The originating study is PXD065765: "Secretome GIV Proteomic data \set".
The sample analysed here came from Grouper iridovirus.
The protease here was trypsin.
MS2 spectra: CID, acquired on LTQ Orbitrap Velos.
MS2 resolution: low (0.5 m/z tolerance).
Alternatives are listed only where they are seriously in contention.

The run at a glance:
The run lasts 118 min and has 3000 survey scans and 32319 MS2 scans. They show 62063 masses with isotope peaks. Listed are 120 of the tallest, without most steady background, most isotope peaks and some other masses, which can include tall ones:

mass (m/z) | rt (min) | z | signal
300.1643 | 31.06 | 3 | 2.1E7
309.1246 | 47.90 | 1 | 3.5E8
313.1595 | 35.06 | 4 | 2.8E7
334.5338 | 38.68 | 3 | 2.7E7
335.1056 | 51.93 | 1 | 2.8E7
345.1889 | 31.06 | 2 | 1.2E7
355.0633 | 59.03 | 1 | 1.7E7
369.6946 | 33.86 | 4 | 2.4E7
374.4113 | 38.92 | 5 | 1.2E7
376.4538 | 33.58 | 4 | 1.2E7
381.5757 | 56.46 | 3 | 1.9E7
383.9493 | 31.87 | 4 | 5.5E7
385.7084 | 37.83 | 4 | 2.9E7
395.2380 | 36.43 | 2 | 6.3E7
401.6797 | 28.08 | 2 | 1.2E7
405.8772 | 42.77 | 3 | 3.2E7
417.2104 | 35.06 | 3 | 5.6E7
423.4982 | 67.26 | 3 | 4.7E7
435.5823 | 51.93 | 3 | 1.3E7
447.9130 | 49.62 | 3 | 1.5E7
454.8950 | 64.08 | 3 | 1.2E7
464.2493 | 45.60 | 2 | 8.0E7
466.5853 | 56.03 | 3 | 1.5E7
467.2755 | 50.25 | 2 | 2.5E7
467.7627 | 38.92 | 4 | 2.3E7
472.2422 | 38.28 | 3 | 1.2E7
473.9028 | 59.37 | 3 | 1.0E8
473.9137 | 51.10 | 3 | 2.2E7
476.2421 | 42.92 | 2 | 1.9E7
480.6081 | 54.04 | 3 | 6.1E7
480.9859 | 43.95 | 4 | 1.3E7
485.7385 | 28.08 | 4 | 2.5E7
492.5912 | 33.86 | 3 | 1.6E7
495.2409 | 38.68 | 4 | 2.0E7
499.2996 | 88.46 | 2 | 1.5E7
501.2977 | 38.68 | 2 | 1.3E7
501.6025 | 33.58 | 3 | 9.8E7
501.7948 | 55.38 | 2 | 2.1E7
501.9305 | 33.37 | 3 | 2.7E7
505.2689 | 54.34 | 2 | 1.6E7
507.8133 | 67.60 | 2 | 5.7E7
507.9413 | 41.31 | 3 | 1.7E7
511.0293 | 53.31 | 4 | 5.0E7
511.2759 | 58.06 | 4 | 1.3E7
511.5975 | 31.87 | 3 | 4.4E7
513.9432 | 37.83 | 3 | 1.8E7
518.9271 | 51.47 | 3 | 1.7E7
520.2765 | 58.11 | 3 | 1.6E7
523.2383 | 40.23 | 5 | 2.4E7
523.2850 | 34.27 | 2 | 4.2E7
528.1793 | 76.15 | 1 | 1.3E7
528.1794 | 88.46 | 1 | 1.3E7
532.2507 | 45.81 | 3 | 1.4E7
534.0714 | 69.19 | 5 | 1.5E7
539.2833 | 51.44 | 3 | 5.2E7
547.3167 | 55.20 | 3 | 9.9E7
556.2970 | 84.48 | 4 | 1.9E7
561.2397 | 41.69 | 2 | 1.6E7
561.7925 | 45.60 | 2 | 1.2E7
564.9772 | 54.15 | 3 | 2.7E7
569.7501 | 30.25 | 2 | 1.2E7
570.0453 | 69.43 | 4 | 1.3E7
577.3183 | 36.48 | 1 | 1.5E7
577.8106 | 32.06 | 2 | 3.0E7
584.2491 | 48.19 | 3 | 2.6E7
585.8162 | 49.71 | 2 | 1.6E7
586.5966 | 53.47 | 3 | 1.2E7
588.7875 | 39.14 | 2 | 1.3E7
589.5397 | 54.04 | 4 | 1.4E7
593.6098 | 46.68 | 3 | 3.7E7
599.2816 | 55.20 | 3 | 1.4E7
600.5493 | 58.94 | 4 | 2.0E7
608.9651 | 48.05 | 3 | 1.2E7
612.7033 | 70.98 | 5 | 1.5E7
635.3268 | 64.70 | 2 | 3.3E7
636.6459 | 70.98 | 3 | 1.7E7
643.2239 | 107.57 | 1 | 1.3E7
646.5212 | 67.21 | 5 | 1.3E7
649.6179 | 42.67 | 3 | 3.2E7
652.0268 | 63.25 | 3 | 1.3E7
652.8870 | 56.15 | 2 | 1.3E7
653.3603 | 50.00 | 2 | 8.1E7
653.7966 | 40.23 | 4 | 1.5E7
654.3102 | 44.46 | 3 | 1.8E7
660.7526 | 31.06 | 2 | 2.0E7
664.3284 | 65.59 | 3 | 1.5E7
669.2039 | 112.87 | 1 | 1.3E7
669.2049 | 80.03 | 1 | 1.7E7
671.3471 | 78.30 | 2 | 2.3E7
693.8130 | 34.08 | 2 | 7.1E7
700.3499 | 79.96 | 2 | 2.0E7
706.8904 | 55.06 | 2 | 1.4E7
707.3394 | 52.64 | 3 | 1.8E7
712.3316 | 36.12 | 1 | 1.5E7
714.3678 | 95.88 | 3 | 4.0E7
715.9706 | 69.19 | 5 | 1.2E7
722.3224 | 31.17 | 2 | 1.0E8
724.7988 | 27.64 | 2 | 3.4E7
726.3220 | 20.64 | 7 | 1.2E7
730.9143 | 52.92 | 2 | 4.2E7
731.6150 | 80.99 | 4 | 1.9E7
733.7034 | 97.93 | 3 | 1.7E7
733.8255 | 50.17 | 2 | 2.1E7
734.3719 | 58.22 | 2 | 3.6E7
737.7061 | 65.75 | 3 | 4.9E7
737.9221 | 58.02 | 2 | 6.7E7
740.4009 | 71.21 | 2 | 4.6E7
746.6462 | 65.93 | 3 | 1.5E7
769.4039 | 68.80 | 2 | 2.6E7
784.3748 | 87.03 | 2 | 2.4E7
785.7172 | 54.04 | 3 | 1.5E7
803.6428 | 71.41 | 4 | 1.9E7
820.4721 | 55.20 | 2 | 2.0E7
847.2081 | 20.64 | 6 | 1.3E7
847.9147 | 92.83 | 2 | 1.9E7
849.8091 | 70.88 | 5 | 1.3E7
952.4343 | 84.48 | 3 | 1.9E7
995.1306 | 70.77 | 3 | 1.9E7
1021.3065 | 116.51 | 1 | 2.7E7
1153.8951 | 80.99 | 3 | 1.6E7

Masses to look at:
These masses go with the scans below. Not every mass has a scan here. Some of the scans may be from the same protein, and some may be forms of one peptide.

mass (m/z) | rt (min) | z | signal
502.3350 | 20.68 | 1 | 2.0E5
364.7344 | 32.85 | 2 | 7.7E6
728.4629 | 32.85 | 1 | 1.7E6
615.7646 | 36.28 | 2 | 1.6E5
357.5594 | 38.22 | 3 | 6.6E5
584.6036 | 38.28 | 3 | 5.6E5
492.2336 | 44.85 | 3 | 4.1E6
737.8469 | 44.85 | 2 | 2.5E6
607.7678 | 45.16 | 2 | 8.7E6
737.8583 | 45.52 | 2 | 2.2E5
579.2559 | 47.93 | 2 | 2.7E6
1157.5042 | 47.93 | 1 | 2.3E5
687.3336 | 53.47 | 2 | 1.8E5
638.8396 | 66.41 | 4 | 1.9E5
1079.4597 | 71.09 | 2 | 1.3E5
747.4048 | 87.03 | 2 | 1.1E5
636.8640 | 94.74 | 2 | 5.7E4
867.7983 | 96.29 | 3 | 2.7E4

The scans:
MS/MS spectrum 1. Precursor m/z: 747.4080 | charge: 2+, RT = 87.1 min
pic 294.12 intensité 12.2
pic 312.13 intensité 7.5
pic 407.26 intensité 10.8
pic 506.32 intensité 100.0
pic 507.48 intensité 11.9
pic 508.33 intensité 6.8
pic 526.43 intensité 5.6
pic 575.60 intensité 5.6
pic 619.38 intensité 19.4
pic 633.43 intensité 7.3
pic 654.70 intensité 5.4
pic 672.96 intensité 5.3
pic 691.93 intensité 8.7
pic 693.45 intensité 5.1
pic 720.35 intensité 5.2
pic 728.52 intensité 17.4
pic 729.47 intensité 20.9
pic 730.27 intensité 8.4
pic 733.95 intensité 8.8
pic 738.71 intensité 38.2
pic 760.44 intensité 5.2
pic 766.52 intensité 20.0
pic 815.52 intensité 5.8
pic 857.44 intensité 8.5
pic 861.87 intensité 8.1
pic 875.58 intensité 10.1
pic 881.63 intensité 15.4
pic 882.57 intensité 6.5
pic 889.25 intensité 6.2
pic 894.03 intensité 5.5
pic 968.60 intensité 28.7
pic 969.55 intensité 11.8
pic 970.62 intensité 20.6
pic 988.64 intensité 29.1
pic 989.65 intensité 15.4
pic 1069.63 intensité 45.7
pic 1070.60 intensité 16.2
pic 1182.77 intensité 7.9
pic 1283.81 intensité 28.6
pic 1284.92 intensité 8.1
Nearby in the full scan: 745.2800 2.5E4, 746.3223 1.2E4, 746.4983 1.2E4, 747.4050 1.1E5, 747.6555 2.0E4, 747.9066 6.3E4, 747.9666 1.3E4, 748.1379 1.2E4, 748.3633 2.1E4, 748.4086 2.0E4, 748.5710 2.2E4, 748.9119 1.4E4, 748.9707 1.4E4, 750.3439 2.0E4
Explained peaks:
506.32 → y4
619.38 → y5
766.52 → y6
881.63 → y7
968.60 → y8
1069.63 → y9
1182.77 → y10
1283.81 → y11
526.43 → b5
728.52 → b7
875.58 → b8
988.64 → b9
633.43 → y11-18^2+
407.26 → b4-18
970.62 → b9-18
738.71 → prec-18^2+
507.48 → y4 13C
882.57 → y7 13C
969.55 → y8 13C
989.65 → b9 13C
1070.60 → y9 13C
1284.92 → y11 13C
Candidate sequences:
  PLTITSDFIPSFR	0.99

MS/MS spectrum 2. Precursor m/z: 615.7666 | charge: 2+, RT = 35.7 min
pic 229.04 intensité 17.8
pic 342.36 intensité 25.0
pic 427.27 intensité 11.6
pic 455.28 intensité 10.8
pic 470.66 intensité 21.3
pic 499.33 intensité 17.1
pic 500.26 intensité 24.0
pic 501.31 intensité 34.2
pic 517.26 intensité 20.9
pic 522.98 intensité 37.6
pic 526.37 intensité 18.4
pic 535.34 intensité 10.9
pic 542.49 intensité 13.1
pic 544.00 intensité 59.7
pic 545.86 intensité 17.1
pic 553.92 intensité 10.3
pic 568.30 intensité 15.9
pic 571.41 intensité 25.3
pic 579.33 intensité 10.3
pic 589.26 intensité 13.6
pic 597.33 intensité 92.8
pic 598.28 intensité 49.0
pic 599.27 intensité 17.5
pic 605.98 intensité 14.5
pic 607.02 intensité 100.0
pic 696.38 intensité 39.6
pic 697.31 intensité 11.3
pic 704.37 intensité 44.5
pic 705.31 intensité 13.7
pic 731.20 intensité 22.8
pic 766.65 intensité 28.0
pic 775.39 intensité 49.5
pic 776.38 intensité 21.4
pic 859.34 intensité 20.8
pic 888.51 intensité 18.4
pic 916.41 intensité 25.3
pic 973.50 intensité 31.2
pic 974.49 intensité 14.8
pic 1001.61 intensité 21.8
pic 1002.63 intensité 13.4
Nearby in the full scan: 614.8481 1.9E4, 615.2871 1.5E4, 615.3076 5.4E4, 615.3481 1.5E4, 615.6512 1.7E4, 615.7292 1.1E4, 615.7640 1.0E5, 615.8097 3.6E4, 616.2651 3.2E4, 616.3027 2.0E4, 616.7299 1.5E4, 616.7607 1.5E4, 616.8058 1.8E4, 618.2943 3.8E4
Explained peaks:
597.33 → y4
696.38 → y5
859.34 → y6
916.41 → y7
973.50 → y8
544.00 → y9^2+
535.34 → b6
579.33 → y4-18
517.26 → b6-18
607.02 → prec-18^2+
697.31 → y5 13C
974.49 → y8 13C
Candidate sequences:
  GSIGGYVC[+57.0215]M[+15.9949]DR	0.99

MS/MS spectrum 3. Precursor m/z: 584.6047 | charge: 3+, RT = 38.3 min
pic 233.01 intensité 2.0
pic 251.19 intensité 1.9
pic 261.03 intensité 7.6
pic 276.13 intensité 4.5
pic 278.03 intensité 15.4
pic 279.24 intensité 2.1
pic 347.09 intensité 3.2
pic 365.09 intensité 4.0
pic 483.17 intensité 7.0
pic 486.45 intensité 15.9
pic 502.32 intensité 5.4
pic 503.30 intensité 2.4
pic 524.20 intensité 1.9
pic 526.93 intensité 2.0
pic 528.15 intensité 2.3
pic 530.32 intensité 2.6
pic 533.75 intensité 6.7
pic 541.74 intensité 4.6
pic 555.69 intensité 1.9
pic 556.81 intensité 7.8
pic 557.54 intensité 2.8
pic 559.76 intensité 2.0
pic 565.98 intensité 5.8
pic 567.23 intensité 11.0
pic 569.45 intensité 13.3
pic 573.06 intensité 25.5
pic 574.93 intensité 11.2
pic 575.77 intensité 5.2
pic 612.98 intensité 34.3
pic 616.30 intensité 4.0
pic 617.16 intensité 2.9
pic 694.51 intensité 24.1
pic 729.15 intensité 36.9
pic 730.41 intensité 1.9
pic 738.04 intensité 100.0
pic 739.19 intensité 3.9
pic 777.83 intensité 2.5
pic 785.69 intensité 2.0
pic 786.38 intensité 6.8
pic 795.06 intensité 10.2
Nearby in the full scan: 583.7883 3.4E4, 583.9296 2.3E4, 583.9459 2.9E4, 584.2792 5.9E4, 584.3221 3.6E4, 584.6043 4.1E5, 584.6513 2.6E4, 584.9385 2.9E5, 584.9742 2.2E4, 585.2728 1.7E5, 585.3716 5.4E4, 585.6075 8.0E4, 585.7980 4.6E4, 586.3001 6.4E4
Explained peaks:
276.13 → y2
502.32 → y4
616.30 → y5
533.75 → y9^2+
569.45 → y10^2+
612.98 → y11^2+
694.51 → y12^2+
738.04 → y13^2+
795.06 → y14^2+
278.03 → b2
365.09 → b3
528.15 → b4
261.03 → b2-17
347.09 → b3-18
503.30 → y4 13C
Candidate sequences:
  YNSYSAAEHLNPETR	0.99

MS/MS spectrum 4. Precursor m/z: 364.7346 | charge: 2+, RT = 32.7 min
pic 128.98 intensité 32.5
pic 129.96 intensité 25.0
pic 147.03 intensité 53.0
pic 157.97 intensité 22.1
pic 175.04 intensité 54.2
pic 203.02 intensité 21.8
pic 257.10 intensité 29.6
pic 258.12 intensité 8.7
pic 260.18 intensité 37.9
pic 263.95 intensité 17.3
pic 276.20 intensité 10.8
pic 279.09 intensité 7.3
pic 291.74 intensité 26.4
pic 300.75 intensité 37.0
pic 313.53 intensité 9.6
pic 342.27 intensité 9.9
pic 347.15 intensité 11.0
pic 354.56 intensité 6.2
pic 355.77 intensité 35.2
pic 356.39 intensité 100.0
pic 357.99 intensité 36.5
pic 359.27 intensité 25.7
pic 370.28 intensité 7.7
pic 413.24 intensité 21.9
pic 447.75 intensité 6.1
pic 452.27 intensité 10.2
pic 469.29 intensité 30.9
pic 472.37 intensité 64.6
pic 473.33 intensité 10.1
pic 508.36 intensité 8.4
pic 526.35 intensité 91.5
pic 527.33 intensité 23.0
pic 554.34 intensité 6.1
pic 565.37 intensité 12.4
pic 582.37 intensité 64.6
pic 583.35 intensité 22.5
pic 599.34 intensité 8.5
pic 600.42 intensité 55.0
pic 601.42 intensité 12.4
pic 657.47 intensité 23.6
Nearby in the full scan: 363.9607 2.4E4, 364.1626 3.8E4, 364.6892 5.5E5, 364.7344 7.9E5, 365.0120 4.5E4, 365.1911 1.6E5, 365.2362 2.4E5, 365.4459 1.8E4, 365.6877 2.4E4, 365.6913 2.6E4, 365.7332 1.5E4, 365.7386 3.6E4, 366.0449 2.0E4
Explained peaks:
147.03 → y1
260.18 → y2
359.27 → y3
472.37 → y4
600.42 → y5
300.75 → y5^2+
657.47 → y6
128.98 → b2
257.10 → b3
370.28 → b4
469.29 → b5
582.37 → b6
452.27 → b5-17
565.37 → b6-17
554.34 → a6
342.27 → y3-17 or a4
355.77 → prec-18^2+
473.33 → y4 13C
601.42 → y5 13C
Candidate sequences:
  AGQIVIK	0.99

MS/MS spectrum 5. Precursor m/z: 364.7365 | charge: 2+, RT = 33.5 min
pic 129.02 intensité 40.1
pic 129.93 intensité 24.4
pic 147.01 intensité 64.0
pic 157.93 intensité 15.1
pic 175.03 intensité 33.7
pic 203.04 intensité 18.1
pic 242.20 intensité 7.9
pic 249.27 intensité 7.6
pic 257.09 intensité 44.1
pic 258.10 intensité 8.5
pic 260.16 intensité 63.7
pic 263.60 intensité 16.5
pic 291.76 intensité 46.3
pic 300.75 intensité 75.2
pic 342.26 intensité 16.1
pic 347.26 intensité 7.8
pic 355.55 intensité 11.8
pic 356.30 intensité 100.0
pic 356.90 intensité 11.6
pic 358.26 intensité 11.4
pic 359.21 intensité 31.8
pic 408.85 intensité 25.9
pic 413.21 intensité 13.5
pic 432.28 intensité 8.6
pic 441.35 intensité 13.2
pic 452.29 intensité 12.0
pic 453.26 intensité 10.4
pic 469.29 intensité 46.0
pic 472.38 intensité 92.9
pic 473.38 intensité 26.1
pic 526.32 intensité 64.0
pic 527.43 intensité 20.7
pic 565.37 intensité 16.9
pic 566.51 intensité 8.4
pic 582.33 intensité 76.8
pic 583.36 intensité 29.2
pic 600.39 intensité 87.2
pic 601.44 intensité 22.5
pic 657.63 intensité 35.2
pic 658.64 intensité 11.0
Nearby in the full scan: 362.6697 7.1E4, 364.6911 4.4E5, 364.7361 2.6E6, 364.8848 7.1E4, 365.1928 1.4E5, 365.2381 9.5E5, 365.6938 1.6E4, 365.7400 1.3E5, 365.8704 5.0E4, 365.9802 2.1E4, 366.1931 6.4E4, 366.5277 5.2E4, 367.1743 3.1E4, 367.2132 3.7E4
The same precursor as scan 4. The peaks in common include scan 4's b5, b6, y1, y2, y3, y4, y5 and y5^2+.
Explained peaks:
147.01 → y1
260.16 → y2
359.21 → y3
472.38 → y4
600.39 → y5
300.75 → y5^2+
129.02 → b2
257.09 → b3
469.29 → b5
582.33 → b6
242.20 → y2-18
452.29 → b5-17
565.37 → b6-17
342.26 → y3-17 or a4
355.55 → prec-18^2+
473.38 → y4 13C
566.51 → b6-17 13C
601.44 → y5 13C
Candidate sequences:
  AGQIVIK	0.99

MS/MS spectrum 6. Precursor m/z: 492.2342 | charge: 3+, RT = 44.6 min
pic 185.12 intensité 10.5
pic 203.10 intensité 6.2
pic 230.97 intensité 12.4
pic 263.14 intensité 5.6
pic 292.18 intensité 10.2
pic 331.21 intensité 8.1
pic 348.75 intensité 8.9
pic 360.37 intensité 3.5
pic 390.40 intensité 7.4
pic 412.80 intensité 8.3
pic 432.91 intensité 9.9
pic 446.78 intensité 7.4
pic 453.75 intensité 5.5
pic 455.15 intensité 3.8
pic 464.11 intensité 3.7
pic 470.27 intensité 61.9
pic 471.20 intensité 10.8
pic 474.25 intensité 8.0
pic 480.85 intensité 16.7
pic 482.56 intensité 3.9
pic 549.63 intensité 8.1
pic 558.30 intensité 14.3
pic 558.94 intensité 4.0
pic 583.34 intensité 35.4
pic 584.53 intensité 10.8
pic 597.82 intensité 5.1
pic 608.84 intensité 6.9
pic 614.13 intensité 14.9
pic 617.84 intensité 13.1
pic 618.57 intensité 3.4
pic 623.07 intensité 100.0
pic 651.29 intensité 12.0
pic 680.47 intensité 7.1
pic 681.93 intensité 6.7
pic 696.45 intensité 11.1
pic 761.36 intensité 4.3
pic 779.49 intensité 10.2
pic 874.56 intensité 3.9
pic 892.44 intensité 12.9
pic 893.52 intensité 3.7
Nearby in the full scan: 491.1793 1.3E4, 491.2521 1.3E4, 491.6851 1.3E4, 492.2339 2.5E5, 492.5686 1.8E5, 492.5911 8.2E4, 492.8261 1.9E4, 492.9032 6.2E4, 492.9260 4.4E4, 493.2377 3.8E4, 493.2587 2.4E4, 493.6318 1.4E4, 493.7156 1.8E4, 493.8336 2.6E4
Explained peaks:
470.27 → y3
583.34 → y4
292.18 → y4^2+
696.45 → y5
348.75 → y5^2+
412.80 → y6^2+
558.30 → y8^2+
623.07 → y9^2+
680.47 → y10^2+
230.97 → b2
651.29 → b5
779.49 → b6
390.40 → b6^2+
892.44 → b7
446.78 → b7^2+
761.36 → b6-18
203.10 → a2
584.53 → y4 13C
893.52 → b7 13C
Candidate sequences:
  DDEQYKILYC[+57.0215]K	0.99

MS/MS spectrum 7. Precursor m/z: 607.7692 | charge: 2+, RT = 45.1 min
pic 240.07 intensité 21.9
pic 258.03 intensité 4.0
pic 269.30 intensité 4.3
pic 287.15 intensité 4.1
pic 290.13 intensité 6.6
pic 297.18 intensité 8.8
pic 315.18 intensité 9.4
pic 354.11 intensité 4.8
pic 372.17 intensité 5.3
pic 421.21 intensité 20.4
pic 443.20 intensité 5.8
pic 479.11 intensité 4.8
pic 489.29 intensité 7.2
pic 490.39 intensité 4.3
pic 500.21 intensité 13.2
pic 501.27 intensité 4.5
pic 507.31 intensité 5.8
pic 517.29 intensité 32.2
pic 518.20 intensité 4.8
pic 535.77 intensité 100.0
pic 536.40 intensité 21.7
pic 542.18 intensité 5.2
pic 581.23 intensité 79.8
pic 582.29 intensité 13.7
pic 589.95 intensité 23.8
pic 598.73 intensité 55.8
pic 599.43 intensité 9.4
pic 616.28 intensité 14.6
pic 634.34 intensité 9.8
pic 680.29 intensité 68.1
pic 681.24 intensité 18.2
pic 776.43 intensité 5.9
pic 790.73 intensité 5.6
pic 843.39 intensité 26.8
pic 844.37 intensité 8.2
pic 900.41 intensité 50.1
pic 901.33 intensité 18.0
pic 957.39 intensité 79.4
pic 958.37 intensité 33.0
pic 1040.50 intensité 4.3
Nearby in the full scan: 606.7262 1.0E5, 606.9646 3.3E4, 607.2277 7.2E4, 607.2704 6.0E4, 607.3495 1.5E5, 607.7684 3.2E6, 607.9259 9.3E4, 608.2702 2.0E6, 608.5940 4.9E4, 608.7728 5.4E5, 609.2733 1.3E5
Compared with scan 2, the neutral mass is about 15.99 Da lighter. Shifted by that mass: scan 2's y4 to 581.23, y5 to 680.29, y6 to 843.39, y7 to 900.41, y8 to 957.39.
Explained peaks:
290.13 → y2
421.21 → y3
581.23 → y4
680.29 → y5
843.39 → y6
900.41 → y7
957.39 → y8
535.77 → y9^2+
258.03 → b3
315.18 → b4
372.17 → b5
634.34 → b7
1040.50 → b10
240.07 → b3-18
297.18 → b4-18
354.11 → b5-18
517.29 → b6-18
616.28 → b7-18
776.43 → b8-18
287.15 → a4
507.31 → a6
598.73 → prec-18^2+
518.20 → b6-18 13C
582.29 → y4 13C
681.24 → y5 13C
844.37 → y6 13C
901.33 → y7 13C
958.37 → y8 13C
Candidate sequences:
  GSIGGYVC[+57.0215]MDR	0.99

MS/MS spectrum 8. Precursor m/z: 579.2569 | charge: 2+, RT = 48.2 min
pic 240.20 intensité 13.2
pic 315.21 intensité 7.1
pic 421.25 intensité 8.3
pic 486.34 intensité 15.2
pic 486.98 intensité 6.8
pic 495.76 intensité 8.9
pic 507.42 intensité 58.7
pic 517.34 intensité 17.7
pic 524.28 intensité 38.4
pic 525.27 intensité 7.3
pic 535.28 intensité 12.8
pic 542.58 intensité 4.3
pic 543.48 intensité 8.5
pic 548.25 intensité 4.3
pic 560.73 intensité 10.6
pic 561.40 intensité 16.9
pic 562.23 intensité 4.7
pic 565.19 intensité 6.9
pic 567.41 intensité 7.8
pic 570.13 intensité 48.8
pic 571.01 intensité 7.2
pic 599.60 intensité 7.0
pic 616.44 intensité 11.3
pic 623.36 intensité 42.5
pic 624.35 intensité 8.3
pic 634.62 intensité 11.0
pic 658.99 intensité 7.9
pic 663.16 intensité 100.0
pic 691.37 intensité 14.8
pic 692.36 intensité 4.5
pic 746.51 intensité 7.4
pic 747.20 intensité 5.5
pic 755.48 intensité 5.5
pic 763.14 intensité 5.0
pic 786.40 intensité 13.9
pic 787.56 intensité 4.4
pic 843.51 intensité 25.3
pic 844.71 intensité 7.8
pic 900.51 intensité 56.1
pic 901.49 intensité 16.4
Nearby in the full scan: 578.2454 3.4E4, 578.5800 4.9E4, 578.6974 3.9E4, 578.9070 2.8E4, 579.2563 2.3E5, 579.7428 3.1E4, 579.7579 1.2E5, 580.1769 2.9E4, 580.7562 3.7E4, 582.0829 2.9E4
Compared with scan 7, this peptide measures about 57.02 Da lighter. Shared peaks include that scan's b4 and y3. Shifted by that mass: that scan's y4 to 524.28, y5 to 623.36, y6 to 786.40, y7 to 843.51, y8 to 900.51.
Explained peaks:
421.25 → y3
524.28 → y4
623.36 → y5
786.40 → y6
843.51 → y7
900.51 → y8
507.42 → y9^2+
315.21 → b4
535.28 → b6
240.20 → b3-18
517.34 → b6-18
616.44 → b7-18
570.13 → prec-18^2+
525.27 → y4 13C
624.35 → y5 13C
787.56 → y6 13C
901.49 → y8 13C
Candidate sequences:
  GSIGGYVCMDR	0.99

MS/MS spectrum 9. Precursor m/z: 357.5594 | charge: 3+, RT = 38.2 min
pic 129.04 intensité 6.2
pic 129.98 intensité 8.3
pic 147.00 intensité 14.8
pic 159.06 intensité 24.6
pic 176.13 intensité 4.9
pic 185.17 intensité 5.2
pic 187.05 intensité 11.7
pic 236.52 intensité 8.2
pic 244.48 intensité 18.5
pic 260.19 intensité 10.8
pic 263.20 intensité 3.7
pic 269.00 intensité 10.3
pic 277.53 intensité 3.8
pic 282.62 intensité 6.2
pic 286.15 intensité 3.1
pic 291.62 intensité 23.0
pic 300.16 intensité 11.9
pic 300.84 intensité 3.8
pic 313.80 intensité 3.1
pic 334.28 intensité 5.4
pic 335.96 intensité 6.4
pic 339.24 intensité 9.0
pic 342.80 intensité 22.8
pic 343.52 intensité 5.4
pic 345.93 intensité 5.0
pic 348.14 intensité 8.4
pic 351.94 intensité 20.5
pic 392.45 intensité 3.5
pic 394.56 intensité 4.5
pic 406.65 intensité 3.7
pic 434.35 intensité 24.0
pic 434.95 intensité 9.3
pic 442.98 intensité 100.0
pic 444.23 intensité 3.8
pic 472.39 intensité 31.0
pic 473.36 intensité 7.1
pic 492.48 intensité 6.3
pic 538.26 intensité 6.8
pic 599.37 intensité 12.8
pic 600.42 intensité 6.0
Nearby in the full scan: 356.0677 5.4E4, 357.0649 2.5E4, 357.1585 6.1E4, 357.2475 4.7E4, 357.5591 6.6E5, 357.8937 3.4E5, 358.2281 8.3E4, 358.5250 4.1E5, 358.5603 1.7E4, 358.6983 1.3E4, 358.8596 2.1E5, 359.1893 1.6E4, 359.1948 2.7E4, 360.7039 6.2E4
Relative to scan 5, the neutral mass is about 342.20 Da heavier. Recurring here: scan 5's y1, y2 and y4. Shifted by that mass: that scan's b3 to 599.37 (b6 here).
Explained peaks:
147.00 → y1
260.19 → y2
472.39 → y4
442.98 → y8^2+
492.48 → y9^2+
187.05 → b2
599.37 → b6
300.16 → b6^2+
129.04 → y1-18
129.98 → y1-17
159.06 → a2
236.52 → b5^2+ or y4^2+
473.36 → y4 13C
Candidate sequences:
  SVRAGQIVIK	0.99

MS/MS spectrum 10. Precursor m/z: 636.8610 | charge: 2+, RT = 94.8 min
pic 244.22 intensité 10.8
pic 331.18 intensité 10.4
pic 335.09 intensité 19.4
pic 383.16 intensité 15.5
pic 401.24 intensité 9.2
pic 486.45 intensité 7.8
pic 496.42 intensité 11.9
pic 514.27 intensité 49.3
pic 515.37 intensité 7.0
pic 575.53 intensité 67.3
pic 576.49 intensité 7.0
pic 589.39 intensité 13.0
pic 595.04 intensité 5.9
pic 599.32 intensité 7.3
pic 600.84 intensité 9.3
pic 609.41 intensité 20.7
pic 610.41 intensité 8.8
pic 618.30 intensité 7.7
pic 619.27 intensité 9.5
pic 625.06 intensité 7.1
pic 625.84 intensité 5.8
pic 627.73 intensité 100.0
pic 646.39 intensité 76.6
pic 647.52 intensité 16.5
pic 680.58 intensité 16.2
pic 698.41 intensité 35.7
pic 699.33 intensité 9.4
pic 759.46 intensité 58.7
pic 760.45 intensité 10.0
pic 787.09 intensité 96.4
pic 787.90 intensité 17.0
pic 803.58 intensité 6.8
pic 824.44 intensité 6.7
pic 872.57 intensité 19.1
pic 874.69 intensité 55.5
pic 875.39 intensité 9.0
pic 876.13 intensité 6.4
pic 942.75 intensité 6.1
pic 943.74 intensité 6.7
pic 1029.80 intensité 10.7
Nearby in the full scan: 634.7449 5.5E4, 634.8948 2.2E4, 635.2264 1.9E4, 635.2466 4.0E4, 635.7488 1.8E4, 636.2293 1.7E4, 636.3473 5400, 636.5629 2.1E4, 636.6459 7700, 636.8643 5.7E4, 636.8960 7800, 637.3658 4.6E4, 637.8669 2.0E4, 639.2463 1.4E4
Explained peaks:
244.22 → y2
331.18 → y3
575.53 → y5
646.39 → y6
759.46 → y7
872.57 → y8
943.74 → y9
401.24 → b4
514.27 → b5
698.41 → b7
942.75 → b9
383.16 → b4-18
496.42 → b5-18
609.41 → b6-18
486.45 → a5
599.32 → a6
627.73 → prec-18^2+
515.37 → b5 13C
576.49 → y5 13C
610.41 → b6-18 13C
647.52 → y6 13C
699.33 → b7 13C
760.45 → y7 13C
Candidate sequences:
  DLTALLAPFSPK	0.99

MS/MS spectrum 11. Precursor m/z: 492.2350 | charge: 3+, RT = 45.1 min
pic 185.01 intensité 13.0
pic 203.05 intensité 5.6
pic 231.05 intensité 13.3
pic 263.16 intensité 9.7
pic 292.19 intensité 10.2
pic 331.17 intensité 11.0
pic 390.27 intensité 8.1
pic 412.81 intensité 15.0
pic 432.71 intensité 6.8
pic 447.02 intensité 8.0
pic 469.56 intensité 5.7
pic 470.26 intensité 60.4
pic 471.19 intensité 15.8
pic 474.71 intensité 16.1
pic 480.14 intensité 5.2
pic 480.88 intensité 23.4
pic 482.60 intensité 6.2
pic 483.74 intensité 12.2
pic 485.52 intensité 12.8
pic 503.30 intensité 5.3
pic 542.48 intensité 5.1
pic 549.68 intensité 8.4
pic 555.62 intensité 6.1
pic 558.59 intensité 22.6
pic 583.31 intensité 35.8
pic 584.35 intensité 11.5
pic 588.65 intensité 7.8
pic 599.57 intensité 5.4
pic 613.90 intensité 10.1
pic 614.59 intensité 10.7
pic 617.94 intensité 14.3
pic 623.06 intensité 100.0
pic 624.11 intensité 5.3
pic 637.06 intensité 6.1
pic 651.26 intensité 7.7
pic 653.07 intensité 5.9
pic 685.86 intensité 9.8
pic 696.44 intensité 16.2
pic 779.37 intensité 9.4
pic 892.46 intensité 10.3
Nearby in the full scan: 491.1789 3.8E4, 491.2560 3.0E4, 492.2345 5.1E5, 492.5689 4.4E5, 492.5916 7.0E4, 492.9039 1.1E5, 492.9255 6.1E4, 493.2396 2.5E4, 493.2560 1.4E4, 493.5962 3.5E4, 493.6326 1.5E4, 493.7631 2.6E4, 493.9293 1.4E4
The same precursor as scan 6 and at about the same time. Shared peaks include that scan's b7^2+, y3, y4, y4^2+, y5, y6^2+, y8^2+ and y9^2+.
Explained peaks:
470.26 → y3
583.31 → y4
292.19 → y4^2+
696.44 → y5
412.81 → y6^2+
558.59 → y8^2+
623.06 → y9^2+
231.05 → b2
651.26 → b5
779.37 → b6
390.27 → b6^2+
892.46 → b7
447.02 → b7^2+
503.30 → b8^2+
613.90 → y9-18^2+
203.05 → a2
584.35 → y4 13C
Candidate sequences:
  DDEQYKILYC[+57.0215]K	0.99

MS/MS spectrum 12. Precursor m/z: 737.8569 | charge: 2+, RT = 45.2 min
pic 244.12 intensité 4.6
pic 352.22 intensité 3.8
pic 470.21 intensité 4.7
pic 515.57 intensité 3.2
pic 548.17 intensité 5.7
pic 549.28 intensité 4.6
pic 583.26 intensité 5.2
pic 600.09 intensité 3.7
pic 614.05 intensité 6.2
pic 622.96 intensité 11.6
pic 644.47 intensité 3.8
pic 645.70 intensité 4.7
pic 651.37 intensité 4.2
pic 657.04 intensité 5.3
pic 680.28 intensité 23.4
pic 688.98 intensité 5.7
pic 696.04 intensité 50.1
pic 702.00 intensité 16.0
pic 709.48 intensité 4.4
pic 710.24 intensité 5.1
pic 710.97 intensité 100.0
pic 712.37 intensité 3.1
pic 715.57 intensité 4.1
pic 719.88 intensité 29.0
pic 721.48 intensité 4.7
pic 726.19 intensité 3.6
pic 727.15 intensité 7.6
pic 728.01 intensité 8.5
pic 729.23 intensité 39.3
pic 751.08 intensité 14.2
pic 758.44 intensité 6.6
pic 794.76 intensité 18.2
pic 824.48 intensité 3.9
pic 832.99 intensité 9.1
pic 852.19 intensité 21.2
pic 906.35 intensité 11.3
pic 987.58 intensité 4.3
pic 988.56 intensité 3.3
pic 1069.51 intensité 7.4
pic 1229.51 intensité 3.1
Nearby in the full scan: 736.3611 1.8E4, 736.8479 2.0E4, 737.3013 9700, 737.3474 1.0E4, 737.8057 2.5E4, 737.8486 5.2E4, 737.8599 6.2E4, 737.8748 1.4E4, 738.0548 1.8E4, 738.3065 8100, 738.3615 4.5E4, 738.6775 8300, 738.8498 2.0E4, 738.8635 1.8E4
Same neutral mass as scan 11, at another charge and at about the same time. Shared peaks include scan 11's b5, y4, y5 and y9^2+.
Explained peaks:
583.26 → y4
696.04 → y5
824.48 → y6
622.96 → y9^2+
680.28 → y10^2+
651.37 → b5
729.23 → prec-18^2+
Candidate sequences:
  DDEQYKILYC[+57.0215]K	0.90

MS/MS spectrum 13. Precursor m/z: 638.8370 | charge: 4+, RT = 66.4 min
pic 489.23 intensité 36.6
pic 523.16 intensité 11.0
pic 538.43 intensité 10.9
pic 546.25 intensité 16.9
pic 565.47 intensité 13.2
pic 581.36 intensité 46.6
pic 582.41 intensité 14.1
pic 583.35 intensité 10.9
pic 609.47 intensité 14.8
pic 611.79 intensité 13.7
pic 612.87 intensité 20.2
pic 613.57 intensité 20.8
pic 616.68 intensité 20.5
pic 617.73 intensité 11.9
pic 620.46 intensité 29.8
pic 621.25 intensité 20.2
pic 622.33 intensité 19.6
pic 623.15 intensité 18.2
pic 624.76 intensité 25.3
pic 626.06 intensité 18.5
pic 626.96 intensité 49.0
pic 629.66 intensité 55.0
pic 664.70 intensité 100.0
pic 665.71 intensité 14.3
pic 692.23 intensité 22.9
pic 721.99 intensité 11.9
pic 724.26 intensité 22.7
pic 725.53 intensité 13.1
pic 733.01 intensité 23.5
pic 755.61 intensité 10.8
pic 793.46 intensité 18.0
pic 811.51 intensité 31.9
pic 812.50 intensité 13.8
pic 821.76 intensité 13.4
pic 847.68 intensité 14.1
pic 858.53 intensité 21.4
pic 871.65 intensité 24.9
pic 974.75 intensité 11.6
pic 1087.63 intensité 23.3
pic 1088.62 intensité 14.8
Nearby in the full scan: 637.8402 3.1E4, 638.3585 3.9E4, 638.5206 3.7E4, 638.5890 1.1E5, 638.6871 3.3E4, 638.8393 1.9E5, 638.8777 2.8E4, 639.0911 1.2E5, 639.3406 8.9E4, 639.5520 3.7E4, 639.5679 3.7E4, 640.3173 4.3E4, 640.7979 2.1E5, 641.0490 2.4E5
Explained peaks:
858.53 → y8
664.70 → y12^2+
733.01 → y13^2+
489.23 → y13^3+
581.36 → y15^3+
609.47 → b5
811.51 → b7
974.75 → b8
1087.63 → b9
612.87 → b10^2+
847.68 → b14^2+
793.46 → b7-18 or y21-18^3+
812.50 → b7 13C
1088.62 → b9 13C
Candidate sequences:
  RPIELSDYIHPVC[+57.0215]LPDKQTAAK as its M+1 isotope	0.80

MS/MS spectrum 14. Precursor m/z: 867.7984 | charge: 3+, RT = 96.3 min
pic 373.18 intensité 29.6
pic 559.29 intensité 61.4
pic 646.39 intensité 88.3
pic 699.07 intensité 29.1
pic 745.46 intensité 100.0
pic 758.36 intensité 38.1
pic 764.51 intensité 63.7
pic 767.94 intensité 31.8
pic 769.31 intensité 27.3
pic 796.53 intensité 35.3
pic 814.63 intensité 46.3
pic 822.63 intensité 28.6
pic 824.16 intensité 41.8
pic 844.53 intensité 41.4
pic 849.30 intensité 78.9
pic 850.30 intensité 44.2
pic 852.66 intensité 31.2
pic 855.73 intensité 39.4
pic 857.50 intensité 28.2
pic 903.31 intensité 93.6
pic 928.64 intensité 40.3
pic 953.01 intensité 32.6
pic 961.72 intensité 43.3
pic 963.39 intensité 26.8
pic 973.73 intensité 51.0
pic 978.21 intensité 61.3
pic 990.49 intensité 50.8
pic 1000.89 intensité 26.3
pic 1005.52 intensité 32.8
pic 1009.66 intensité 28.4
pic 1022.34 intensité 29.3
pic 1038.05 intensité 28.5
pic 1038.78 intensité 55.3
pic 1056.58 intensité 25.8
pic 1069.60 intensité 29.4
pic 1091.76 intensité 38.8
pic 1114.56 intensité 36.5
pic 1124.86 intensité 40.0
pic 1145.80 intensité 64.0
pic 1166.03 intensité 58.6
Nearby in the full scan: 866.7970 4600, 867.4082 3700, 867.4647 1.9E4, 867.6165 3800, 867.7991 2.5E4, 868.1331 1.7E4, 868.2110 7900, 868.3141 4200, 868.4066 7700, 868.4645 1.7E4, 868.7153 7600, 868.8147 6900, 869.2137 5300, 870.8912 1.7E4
Explained peaks:
373.18 → y3
559.29 → y4
646.39 → y5
745.46 → y6
844.53 → y7
973.73 → y8
903.31 → y16^2+
1145.80 → y21^2+
764.51 → y21^3+
796.53 → b7
814.63 → b15^2+
928.64 → b17^2+
978.21 → b18^2+
1114.56 → b20^2+
990.49 → b9 or y18^2+
1038.05 → y19-18^2+ or y19-17^2+
1069.60 → b10-18 or y9-17
Candidate sequences:
  YFPTLSSPPPGKELLEVVSWTPR as its M+1 isotope	0.90

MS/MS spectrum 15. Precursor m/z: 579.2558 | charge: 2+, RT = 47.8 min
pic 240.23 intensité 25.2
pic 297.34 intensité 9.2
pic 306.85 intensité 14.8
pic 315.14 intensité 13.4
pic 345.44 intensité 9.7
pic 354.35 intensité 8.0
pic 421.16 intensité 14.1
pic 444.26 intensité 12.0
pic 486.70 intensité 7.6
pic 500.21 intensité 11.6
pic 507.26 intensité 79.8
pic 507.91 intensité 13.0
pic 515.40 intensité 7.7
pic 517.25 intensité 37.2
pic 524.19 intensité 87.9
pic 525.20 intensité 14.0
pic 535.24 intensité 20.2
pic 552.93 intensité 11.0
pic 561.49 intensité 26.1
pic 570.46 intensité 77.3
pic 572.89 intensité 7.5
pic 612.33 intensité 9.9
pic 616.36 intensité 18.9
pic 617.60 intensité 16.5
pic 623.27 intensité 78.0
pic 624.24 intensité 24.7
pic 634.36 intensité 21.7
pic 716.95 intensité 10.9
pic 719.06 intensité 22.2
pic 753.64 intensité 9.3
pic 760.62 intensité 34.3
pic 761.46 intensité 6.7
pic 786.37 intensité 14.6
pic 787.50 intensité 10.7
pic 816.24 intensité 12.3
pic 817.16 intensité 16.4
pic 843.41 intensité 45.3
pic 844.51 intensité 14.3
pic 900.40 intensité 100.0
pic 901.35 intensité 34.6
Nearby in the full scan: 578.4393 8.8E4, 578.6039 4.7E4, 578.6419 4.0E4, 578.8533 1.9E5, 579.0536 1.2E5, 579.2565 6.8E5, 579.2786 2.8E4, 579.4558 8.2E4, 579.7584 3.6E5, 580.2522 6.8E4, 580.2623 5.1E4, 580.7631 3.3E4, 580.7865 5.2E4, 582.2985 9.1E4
The same precursor as scan 8 and at about the same time. Recurring here: scan 8's b6, y3, y4, y5, y6, y7, y8 and y9^2+.
Explained peaks:
421.16 → y3
524.19 → y4
623.27 → y5
786.37 → y6
843.41 → y7
900.40 → y8
507.26 → y9^2+
315.14 → b4
535.24 → b6
634.36 → b7
240.23 → b3-18
354.35 → b5-18
517.25 → b6-18
616.36 → b7-18
570.46 → prec-18^2+
525.20 → y4 13C
624.24 → y5 13C
844.51 → y7 13C
901.35 → y8 13C
Candidate sequences:
  GSIGGYVCMDR	0.99

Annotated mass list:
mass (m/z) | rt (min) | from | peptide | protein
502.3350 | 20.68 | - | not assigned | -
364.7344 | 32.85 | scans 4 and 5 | AGQIVIK | GIV78
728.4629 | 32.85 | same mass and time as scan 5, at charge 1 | AGQIVIK | GIV78
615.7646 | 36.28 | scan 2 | GSIGGYVC[+57.0215]M[+15.9949]DR | GIV78
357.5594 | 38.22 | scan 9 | SVRAGQIVIK | GIV78
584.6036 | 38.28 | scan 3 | YNSYSAAEHLNPETR | GIV78
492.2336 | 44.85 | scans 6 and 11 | DDEQYKILYC[+57.0215]K | GIV78
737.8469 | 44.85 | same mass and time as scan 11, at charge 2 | DDEQYKILYC[+57.0215]K | GIV78
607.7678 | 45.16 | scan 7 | GSIGGYVC[+57.0215]MDR | GIV78
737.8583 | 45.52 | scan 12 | DDEQYKILYC[+57.0215]K | GIV78
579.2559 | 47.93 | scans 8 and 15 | GSIGGYVCMDR | GIV78
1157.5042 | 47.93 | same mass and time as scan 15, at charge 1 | GSIGGYVCMDR | GIV78
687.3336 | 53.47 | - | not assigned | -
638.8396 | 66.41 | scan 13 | RPIELSDYIHPVC[+57.0215]LPDKQTAAK as its M+1 isotope (uncertain) | F2 of Bos taurus, a contaminant, if the peptide is right
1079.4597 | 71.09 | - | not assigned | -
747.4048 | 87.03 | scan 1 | PLTITSDFIPSFR | C3 of Bos taurus, a contaminant
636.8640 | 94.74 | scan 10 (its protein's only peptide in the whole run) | DLTALLAPFSPK | GIV03 (rests on one peptide)
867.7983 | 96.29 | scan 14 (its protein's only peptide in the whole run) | YFPTLSSPPPGKELLEVVSWTPR as its M+1 isotope | GIV03 (rests on one peptide)

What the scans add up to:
- Scans 2, 3, 4, 5, 6, 7, 8, 9, 11, 12 and 15: 5 peptides of Fibroblast growth factor 22 (GIV78, Q5GAD8). These scans cover residues 20-30, 59-79 and 105-119 of its 152 residues.
- Scans 10 and 14: 2 peptides of Uncharacterized protein (GIV03, Q5GAL3). These scans cover residues 218-229 and 259-281 of its 285 residues.